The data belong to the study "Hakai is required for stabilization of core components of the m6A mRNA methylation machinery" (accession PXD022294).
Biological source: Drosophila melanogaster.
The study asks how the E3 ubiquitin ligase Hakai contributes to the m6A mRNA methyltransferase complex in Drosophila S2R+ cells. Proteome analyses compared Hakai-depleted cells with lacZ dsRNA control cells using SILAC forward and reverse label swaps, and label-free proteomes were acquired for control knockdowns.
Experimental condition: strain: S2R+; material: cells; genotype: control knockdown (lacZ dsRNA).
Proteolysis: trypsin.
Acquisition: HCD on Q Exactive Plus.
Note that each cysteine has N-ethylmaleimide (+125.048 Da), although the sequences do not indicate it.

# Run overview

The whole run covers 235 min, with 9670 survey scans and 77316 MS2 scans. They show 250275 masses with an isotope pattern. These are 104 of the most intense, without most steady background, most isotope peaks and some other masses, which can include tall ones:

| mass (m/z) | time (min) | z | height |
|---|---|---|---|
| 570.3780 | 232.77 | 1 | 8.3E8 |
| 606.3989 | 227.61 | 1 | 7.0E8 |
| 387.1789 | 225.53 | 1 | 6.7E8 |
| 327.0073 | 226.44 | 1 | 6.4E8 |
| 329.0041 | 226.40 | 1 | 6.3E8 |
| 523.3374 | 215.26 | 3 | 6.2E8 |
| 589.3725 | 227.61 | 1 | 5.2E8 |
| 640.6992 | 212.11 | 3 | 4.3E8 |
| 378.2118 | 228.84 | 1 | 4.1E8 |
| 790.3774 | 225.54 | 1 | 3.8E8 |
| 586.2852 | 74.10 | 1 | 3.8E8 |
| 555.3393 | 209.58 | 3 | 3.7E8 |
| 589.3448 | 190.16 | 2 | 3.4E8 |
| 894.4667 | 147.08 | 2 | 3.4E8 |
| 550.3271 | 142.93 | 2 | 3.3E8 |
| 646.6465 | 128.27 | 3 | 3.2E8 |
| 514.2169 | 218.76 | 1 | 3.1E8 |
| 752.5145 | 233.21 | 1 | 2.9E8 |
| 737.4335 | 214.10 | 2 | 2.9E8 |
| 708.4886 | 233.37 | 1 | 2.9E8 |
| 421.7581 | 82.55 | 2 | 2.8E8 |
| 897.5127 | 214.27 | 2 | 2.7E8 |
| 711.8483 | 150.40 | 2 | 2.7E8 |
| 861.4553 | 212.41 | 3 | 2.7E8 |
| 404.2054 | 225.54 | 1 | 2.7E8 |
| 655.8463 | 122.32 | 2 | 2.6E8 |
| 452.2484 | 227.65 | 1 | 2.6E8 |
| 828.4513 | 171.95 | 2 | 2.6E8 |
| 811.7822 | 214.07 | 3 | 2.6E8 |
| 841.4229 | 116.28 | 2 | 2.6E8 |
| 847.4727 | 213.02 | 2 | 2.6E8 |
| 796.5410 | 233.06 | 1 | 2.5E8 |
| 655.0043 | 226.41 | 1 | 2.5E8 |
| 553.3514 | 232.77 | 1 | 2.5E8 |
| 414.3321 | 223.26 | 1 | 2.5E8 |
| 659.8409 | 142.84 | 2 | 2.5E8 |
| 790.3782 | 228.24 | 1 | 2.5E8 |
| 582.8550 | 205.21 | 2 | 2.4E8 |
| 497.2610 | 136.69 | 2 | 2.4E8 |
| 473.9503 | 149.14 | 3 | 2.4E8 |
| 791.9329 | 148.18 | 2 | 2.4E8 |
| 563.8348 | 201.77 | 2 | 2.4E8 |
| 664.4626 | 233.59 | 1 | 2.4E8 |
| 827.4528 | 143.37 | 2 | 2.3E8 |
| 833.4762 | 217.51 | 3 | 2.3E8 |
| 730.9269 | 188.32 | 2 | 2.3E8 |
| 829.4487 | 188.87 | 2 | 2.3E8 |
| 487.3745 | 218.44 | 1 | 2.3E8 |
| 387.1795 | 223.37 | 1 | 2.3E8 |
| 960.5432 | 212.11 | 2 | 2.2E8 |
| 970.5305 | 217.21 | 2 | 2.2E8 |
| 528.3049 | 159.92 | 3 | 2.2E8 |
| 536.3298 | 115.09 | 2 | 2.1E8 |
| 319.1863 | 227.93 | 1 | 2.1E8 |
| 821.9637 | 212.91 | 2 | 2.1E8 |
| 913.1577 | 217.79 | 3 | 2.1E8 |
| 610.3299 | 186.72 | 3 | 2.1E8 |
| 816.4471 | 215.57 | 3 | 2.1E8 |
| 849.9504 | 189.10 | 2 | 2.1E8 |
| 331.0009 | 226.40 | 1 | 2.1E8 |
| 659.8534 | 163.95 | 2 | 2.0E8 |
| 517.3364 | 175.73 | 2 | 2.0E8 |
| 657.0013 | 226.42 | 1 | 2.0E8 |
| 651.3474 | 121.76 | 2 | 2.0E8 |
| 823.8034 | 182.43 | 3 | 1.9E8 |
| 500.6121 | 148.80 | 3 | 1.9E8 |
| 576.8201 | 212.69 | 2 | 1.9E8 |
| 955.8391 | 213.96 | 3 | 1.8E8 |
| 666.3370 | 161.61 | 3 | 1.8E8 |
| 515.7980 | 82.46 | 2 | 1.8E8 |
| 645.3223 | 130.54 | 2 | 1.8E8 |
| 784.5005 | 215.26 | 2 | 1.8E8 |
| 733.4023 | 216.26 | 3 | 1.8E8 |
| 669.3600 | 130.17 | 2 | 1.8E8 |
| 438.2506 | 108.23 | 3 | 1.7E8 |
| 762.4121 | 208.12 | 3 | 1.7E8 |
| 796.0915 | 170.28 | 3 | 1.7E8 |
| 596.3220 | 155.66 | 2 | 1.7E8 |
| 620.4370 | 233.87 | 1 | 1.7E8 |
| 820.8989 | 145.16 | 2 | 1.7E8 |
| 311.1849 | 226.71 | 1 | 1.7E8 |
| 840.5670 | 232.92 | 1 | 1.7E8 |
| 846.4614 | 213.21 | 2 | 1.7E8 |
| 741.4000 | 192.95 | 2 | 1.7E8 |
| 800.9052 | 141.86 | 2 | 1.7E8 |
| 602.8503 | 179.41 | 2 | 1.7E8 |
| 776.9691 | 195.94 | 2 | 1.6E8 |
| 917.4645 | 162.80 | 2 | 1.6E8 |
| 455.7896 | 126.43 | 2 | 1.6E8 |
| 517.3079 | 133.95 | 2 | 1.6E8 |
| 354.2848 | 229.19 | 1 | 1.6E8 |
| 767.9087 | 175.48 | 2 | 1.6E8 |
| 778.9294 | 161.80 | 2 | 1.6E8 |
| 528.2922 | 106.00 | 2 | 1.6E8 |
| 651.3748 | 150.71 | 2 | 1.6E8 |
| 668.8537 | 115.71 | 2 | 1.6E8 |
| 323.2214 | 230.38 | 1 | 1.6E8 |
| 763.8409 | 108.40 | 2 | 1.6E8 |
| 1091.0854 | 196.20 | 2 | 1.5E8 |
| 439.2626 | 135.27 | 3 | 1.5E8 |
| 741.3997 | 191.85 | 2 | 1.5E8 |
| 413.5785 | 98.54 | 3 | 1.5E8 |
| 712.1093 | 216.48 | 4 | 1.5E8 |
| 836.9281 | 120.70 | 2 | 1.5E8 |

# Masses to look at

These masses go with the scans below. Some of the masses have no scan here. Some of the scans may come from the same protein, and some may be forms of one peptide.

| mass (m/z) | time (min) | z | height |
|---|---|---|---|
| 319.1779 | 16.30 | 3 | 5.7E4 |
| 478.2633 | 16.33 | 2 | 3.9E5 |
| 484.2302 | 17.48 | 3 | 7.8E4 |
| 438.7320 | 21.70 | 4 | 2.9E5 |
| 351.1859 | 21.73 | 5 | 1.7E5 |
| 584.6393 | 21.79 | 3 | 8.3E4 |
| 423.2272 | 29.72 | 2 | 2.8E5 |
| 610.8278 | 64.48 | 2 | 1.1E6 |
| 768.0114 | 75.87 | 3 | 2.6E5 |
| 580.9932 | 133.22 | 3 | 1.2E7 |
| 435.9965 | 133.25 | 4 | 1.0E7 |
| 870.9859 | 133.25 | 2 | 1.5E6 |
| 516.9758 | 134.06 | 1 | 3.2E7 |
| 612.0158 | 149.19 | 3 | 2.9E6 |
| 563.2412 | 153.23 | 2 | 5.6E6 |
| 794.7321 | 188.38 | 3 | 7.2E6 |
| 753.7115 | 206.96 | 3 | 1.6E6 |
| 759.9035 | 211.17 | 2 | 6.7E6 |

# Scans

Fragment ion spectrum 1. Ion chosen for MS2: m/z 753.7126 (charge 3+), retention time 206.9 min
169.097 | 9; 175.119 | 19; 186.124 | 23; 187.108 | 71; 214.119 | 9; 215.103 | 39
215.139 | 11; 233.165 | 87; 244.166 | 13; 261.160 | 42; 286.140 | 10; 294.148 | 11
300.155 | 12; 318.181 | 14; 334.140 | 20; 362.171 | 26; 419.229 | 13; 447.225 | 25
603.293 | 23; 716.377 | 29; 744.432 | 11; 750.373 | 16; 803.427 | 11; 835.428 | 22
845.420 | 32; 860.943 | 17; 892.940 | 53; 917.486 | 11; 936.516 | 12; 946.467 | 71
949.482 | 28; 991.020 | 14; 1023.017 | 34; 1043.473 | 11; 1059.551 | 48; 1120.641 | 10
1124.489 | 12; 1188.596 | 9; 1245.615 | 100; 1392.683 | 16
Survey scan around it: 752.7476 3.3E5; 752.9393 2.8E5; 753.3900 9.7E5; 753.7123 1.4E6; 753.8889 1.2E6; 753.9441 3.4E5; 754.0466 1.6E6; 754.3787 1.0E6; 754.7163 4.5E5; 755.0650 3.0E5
Top candidate: DVFIDGILNTKFDTSGLEM[+15.9949]K
Assignment confidence: fairly confident, 90%
Identified fragments: 187.108 = a2 | 215.103 = b2 | 286.140 = int IDG | 294.148 = y2 | 300.155 = int GLE | 362.171 = b3 | 750.373 = y13^2 | 803.427 = y15-CH4SO^2 | 835.428 = y15^2 | 860.943 = y16-CH4SO^2 | 892.940 = y16^2 | 917.486 = y17-CH4SO^2 | 949.482 = y17^2 | 991.020 = y18-CH4SO^2 | 1023.017 = y18^2 | 1043.473 = y9
Probable co-eluting peptide: IFGELTELSCLR, 2+, precursor 753.39. Ions: 175.119 = y1 | 261.160 = b2 | 318.181 = b3 | 447.225 = b4 | 603.293 = y4 | 716.377 = y5 | 845.420 = y6 | 946.467 = y7 | 1059.551 = y8 | 1188.596 = y9 | 1245.615 = y10 | 1392.683 = y11

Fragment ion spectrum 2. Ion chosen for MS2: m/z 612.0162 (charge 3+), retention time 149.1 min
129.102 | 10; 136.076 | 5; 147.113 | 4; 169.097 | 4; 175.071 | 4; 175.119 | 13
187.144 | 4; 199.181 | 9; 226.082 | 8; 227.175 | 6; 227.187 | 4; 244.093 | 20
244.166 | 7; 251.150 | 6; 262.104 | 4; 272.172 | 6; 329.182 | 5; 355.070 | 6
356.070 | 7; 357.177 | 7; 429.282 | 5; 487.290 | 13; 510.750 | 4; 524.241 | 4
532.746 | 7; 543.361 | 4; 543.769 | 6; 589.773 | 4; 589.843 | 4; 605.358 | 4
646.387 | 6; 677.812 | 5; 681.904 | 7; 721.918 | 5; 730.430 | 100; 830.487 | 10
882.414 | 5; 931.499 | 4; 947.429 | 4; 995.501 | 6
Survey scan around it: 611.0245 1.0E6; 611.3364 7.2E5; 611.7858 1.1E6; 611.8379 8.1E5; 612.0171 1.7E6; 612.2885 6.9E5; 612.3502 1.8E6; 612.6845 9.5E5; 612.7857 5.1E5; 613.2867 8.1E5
Top candidate: SSSIPALTGFGFKPIRR
Assignment confidence: fairly confident, 90%
Identified fragments: 169.097 = int PA | 175.071 = b2 | 175.119 = y1 | 244.093 = b3-H2O | 262.104 = b3 | 357.177 = b4-H2O | 589.843 = y10^2 | 646.387 = y11^2 | 681.904 = y12^2 | 721.918 = y13-NH3^2 | 730.430 = y13^2 | 830.487 = y15^2

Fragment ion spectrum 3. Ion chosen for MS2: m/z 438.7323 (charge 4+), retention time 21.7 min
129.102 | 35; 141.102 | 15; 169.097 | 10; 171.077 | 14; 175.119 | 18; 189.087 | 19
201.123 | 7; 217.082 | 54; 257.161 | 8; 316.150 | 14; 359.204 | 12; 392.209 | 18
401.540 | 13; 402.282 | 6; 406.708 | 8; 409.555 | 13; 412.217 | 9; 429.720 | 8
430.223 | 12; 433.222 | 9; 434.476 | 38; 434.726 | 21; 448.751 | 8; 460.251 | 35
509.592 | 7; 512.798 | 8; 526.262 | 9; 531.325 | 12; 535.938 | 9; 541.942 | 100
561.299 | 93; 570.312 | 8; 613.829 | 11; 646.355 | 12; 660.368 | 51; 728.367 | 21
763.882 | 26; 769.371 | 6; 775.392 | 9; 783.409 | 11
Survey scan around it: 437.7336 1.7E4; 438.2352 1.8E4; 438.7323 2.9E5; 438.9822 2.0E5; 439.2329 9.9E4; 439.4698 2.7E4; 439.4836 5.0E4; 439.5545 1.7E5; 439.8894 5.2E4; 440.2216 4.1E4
Top candidate: KPANDSDKIHDEVKR
Assignment confidence: confident, 99%
Identified fragments: 141.102 = int PA-CO | 169.097 = int PA | 175.119 = y1 | 257.161 = y4-H2O^2 | 392.209 = y6^2 | 402.282 = y3 | 406.708 = y14^4 | 409.555 = y10^3 | 434.476 = p-NH3^4 | 434.726 = p-NH3^4 M+1 | 448.751 = y7^2 | 509.592 = y13^3 | 512.798 = y8^2 | 526.262 = b5 | 531.325 = y4 | 541.942 = y14^3 | 570.312 = y9^2 | 613.829 = y10^2 | 646.355 = y5 | 728.367 = y12^2 | 763.882 = y13^2 | 783.409 = y6

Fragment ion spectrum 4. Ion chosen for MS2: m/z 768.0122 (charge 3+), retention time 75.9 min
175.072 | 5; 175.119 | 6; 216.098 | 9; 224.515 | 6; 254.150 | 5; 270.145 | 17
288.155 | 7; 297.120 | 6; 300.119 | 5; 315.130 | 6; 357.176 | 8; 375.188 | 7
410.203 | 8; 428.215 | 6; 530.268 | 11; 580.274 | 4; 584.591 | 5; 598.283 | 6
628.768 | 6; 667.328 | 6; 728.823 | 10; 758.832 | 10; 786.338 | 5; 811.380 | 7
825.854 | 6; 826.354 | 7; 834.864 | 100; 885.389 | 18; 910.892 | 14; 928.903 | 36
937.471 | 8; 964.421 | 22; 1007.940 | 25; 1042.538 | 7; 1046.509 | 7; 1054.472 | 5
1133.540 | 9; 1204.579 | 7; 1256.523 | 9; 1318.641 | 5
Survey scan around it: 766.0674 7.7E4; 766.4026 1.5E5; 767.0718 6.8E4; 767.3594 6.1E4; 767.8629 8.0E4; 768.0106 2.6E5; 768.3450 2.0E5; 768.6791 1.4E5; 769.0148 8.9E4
Top candidate: SSLSASTPDSLSDNEGSHGGPSGR
Assignment confidence: confident, 99%
Identified fragments: 175.072 = b2 | 175.119 = y1 | 270.145 = b3-H2O | 288.155 = b3 | 300.119 = int PDS | 357.176 = b4-H2O | 375.188 = b4 | 428.215 = b5-H2O | 530.268 = y6 | 628.768 = y13^2 | 667.328 = y7 | 728.823 = y15^2 | 786.338 = y16^2 | 811.380 = y9 | 825.854 = y17-H2O^2 | 826.354 = y17-NH3^2 | 834.864 = y17^2 | 885.389 = y18^2 | 928.903 = y19^2 | 964.421 = y20^2 | 1007.940 = y21^2 | 1046.509 = b11 | 1054.472 = y11 | 1133.540 = b12 | 1256.523 = y13

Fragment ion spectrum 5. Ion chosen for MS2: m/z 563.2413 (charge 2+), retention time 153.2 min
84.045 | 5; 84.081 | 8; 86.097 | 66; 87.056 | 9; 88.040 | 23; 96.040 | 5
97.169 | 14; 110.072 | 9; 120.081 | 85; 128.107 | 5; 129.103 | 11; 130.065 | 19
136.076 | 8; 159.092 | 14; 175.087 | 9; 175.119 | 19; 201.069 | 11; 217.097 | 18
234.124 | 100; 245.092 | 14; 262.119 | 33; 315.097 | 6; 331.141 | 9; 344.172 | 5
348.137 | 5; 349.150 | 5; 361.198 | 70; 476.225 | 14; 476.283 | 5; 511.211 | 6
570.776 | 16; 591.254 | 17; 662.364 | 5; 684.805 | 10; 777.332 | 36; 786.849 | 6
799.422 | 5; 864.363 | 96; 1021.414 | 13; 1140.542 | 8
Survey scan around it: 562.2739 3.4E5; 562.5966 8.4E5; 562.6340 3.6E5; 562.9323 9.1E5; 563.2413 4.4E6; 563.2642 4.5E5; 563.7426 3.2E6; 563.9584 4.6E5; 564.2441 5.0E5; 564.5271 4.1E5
Top candidate: NFSWDDWR
Assignment confidence: confident, 99%
Identified fragments: 87.056 = a1 | 88.040 = immonium D | 120.081 = immonium F | 159.092 = immonium W | 175.119 = y1 | 234.124 = a2 | 245.092 = b2-NH3 | 262.119 = b2 | 331.141 = b3-H2O | 344.172 = y2-NH3 | 349.150 = b3 | 361.198 = y2 | 476.225 = y3 | 591.254 = y4 | 777.332 = y5 | 864.363 = y6

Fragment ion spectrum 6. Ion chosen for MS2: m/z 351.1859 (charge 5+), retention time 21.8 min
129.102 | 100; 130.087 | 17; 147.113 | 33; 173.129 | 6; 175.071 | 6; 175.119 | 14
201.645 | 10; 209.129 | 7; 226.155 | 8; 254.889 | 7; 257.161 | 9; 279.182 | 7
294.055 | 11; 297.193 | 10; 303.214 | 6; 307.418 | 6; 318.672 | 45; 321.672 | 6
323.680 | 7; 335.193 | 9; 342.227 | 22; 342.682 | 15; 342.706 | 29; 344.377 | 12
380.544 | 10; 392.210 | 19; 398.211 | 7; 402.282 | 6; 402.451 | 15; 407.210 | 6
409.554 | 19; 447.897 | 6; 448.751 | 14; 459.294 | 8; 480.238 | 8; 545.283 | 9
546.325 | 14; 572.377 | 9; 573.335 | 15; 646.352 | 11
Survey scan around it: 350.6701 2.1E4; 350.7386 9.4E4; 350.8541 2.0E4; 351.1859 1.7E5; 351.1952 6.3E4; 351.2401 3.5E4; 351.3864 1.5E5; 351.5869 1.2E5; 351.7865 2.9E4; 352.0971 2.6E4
Same neutral mass as scan 3, in a different charge state and at about the same time. The peaks in common include that scan's y1, y3, y5, y6^2, y7^2 and y10^3.
Top candidate: KPANDSDKIHDEVKR
Assignment confidence: confident, 99%
Identified fragments: 175.119 = y1 | 201.645 = y3^2 | 209.129 = b2-NH3 | 226.155 = b2 | 257.161 = y4-H2O^2 | 279.182 = b3-H2O | 297.193 = b3 | 303.214 = y2 | 323.680 = y5^2 | 380.544 = y9^3 | 392.210 = y6^2 | 402.282 = y3 | 409.554 = y10^3 | 447.897 = y11^3 | 448.751 = y7^2 | 646.352 = y5

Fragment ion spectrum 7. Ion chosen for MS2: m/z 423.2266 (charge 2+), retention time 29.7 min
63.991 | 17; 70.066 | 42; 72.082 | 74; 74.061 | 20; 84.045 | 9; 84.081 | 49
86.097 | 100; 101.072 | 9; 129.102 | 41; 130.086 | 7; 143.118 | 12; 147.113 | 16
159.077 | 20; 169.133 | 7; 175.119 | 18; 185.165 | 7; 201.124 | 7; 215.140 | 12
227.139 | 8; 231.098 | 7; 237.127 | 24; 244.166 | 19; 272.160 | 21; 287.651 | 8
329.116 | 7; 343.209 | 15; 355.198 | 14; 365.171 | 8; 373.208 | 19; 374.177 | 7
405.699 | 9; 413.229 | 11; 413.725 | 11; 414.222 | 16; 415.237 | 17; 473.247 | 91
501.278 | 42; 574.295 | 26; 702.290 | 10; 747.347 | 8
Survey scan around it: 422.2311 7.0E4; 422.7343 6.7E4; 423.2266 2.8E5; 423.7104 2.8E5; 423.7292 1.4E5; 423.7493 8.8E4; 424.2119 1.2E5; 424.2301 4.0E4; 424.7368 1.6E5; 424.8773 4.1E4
Top candidate: TGLTPGGSR
Assignment confidence: confident, 99%
Identified fragments: 70.066 = immonium P | 74.061 = a1 | 86.097 = immonium L/I | 159.077 = b2 | 175.119 = y1 | 215.140 = int LT | 237.127 = y5^2 | 244.166 = a3 | 272.160 = b3 | 287.651 = y6^2 | 355.198 = b4-H2O | 373.208 = b4 | 414.222 = p-H2O^2 | 473.247 = y5 | 574.295 = y6

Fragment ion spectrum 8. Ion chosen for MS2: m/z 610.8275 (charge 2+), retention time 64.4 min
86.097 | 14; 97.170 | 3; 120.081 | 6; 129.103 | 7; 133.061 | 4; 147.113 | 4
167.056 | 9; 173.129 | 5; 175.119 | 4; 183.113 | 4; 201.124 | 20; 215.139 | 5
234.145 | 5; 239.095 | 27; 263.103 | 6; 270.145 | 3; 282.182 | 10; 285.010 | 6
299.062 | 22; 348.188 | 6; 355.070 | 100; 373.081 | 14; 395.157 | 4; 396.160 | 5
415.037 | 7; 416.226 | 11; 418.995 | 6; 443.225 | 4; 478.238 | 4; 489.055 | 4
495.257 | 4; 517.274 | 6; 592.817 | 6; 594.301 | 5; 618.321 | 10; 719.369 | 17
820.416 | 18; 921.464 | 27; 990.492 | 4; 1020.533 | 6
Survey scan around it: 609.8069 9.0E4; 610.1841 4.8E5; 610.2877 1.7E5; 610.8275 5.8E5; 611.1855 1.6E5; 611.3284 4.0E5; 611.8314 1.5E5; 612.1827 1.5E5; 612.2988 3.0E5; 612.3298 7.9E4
Top candidate: LSVTTTTTPGSR
Assignment confidence: confident, 99%
Identified fragments: 86.097 = immonium L/I | 173.129 = a2 | 175.119 = y1 | 183.113 = b2-H2O | 201.124 = b2 | 282.182 = b3-H2O | 416.226 = y4 | 517.274 = y5 | 618.321 = y6 | 719.369 = y7 | 820.416 = y8 | 921.464 = y9 | 1020.533 = y10

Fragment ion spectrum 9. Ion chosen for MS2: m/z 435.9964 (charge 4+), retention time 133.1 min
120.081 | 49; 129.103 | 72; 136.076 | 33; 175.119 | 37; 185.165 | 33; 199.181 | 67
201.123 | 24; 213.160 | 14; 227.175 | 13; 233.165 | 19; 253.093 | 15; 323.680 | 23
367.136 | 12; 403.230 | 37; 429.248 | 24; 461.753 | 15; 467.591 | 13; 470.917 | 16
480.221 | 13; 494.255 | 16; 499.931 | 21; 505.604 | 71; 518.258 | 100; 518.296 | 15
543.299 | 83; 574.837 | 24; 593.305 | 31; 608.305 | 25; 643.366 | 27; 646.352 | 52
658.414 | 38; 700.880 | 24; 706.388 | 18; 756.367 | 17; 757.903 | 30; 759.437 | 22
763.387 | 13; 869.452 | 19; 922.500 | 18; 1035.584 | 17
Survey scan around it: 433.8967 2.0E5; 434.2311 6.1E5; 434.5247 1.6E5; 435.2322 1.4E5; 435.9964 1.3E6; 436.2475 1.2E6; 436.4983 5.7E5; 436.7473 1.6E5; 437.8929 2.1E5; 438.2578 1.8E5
Top candidate: LLNDHLLYLKDVER
Assignment confidence: confident, 99%
Identified fragments: 136.076 = immonium Y | 175.119 = y1 | 199.181 = a2 | 227.175 = b2 | 253.093 = int DH | 323.680 = y5^2 | 367.136 = int NDH | 403.230 = y3 | 429.248 = y10^3 | 461.753 = y7^2 | 467.591 = y11^3 | 480.221 = int LNDH | 505.604 = y12^3 | 518.258 = y4 | 518.296 = y8^2 | 543.299 = y13^3 | 574.837 = y9^2 | 593.305 = b5 | 643.366 = y10^2 | 646.352 = y5 | 700.880 = y11^2 | 706.388 = b6 | 757.903 = y12^2 | 759.437 = y6 | 922.500 = y7 | 1035.584 = y8

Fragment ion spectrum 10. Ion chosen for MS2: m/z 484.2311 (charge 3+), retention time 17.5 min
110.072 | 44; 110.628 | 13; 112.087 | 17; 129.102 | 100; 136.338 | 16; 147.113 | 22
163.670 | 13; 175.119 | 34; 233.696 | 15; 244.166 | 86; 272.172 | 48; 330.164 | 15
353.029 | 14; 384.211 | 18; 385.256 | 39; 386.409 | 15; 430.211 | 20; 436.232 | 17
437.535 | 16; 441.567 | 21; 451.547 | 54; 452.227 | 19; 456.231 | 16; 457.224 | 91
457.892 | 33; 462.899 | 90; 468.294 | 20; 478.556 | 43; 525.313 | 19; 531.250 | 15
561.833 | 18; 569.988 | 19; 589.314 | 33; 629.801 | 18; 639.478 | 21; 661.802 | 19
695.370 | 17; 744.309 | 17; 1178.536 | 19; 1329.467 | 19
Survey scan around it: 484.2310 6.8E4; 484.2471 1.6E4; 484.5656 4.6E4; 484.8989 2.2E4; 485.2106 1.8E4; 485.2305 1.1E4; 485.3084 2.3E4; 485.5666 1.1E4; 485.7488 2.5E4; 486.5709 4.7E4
Top candidate: KM[+15.9949]DKDNNGM[+15.9949]IPR
Assignment confidence: fairly confident, 85%
Identified fragments: 112.087 = immonium R-NH3 | 175.119 = y1 | 272.172 = y2 | 385.256 = y3 | 462.899 = p-CH4SO^3 | 468.294 = y4-CH4SO | 478.556 = p-NH3^3 | 525.313 = y5-CH4SO | 589.314 = y5 | 629.801 = y11-CH4SO^2 | 661.802 = y11^2

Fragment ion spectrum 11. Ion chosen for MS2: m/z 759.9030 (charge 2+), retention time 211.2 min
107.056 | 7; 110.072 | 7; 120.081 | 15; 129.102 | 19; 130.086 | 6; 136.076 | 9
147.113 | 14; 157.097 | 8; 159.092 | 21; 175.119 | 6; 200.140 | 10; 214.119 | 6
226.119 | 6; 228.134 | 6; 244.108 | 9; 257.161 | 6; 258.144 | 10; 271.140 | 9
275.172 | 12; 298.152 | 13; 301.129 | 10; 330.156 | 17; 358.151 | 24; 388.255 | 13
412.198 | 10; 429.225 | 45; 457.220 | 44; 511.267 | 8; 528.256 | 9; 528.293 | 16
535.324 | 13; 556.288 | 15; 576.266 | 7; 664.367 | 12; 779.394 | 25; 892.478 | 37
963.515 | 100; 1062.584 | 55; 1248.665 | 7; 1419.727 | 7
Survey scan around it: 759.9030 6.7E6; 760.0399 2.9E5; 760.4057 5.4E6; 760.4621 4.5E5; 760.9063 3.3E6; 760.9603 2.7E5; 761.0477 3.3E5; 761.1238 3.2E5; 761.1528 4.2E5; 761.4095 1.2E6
Top candidate: VGGGWVALDEFLQK
Assignment confidence: confident, 99%
Identified fragments: 120.081 = immonium F | 129.102 = a2 | 130.086 = y1-NH3 | 147.113 = y1 | 157.097 = b2 | 159.092 = immonium W | 214.119 = b3 | 244.108 = int GW | 257.161 = y2-H2O | 258.144 = y2-NH3 | 271.140 = b4 | 275.172 = y2 | 301.129 = int GGW | 358.151 = int GGGW | 388.255 = y3 | 429.225 = a5 | 457.220 = b5 | 528.293 = a6 | 535.324 = y4 | 556.288 = b6 | 664.367 = y5 | 779.394 = y6 | 892.478 = y7 | 963.515 = y8 | 1062.584 = y9 | 1248.665 = y10 | 1419.727 = y13

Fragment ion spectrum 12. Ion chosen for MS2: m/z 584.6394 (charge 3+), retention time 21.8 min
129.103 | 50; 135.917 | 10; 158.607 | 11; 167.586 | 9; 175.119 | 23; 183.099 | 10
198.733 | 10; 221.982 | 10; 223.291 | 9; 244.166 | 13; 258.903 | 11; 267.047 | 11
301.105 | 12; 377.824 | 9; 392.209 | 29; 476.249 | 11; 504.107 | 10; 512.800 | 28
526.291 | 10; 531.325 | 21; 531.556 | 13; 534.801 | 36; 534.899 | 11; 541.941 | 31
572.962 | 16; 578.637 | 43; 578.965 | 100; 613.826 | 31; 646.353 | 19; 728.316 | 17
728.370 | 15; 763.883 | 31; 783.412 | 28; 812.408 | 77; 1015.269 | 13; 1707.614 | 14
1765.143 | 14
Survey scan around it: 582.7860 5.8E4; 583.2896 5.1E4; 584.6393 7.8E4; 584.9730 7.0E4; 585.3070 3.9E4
The same neutral mass as scan 6, in a different charge state and at about the same time. Shared peaks include scan 6's y1, y5 and y6^2.
Top candidate: KPANDSDKIHDEVKR
Assignment confidence: confident, 99%
Identified fragments: 175.119 = y1 | 392.209 = y6^2 | 476.249 = b9-H2O^2 | 512.800 = y8^2 | 531.325 = y4 | 541.941 = y14^3 | 578.637 = p-H2O^3 | 578.965 = p-NH3^3 | 613.826 = y10^2 | 646.353 = y5 | 728.316 = b7 | 728.370 = y12^2 | 763.883 = y13^2 | 783.412 = y6 | 812.408 = y14^2

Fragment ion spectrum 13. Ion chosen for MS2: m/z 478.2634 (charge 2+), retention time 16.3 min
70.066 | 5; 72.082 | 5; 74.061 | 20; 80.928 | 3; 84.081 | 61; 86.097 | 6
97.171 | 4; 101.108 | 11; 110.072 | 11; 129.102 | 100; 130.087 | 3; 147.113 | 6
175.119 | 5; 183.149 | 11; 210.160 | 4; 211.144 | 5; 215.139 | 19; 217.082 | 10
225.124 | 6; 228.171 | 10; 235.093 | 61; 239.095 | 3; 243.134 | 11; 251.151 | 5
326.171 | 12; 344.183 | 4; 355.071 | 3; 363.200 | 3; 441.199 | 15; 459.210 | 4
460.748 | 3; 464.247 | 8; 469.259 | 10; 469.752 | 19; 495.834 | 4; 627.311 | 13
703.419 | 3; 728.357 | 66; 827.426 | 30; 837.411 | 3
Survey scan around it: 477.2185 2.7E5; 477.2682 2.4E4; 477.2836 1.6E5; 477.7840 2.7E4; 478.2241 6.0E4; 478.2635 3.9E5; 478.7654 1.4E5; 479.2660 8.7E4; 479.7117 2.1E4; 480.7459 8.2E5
Top candidate: KVTYTSTR
Assignment confidence: confident, 99%
Identified fragments: 72.082 = immonium V | 74.061 = immonium T | 84.081 = immonium K-NH3 | 101.108 = a1 | 175.119 = y1 | 210.160 = b2-H2O | 211.144 = b2-NH3 | 228.171 = b2 | 363.200 = y3 | 464.247 = y4 | 469.259 = p-H2O^2 | 469.752 = p-NH3^2 | 627.311 = y5 | 728.357 = y6 | 827.426 = y7

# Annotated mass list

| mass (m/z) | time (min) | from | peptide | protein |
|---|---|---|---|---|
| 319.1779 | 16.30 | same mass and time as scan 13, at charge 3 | KVTYTSTR | shot |
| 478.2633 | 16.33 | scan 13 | KVTYTSTR | shot |
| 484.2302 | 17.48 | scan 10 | KM[+15.9949]DKDNNGM[+15.9949]IPR | shot |
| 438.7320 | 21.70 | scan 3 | KPANDSDKIHDEVKR | shot |
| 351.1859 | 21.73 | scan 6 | KPANDSDKIHDEVKR | shot |
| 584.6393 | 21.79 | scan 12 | KPANDSDKIHDEVKR | shot |
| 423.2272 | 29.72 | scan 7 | TGLTPGGSR | shot |
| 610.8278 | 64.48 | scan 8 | LSVTTTTTPGSR | shot |
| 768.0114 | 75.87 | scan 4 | SSLSASTPDSLSDNEGSHGGPSGR | shot |
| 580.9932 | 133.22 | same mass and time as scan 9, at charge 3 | LLNDHLLYLKDVER | shot |
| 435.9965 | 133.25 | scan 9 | LLNDHLLYLKDVER | shot |
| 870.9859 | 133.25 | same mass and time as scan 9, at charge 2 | LLNDHLLYLKDVER | shot |
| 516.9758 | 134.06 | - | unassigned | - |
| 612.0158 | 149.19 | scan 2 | SSSIPALTGFGFKPIRR | shot |
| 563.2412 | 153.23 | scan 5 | NFSWDDWR | shot |
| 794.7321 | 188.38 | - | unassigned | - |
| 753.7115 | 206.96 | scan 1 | DVFIDGILNTKFDTSGLEM[+15.9949]K | shot |
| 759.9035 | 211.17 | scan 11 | VGGGWVALDEFLQK | shot |

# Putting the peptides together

- Scans 1, 2, 3, 4, 5, 6, 7, 8, 9, 10, 11, 12 and 13: 11 peptides of Short stop, isoform H (shot, A1Z9J3). These scans cover residues 8339-8352, 8355-8362, 8382-8413, 8444-8458, 8501-8514, 8601-8624, 8629-8645, 8704-8715 and 8744-8760 of its 8805 residues.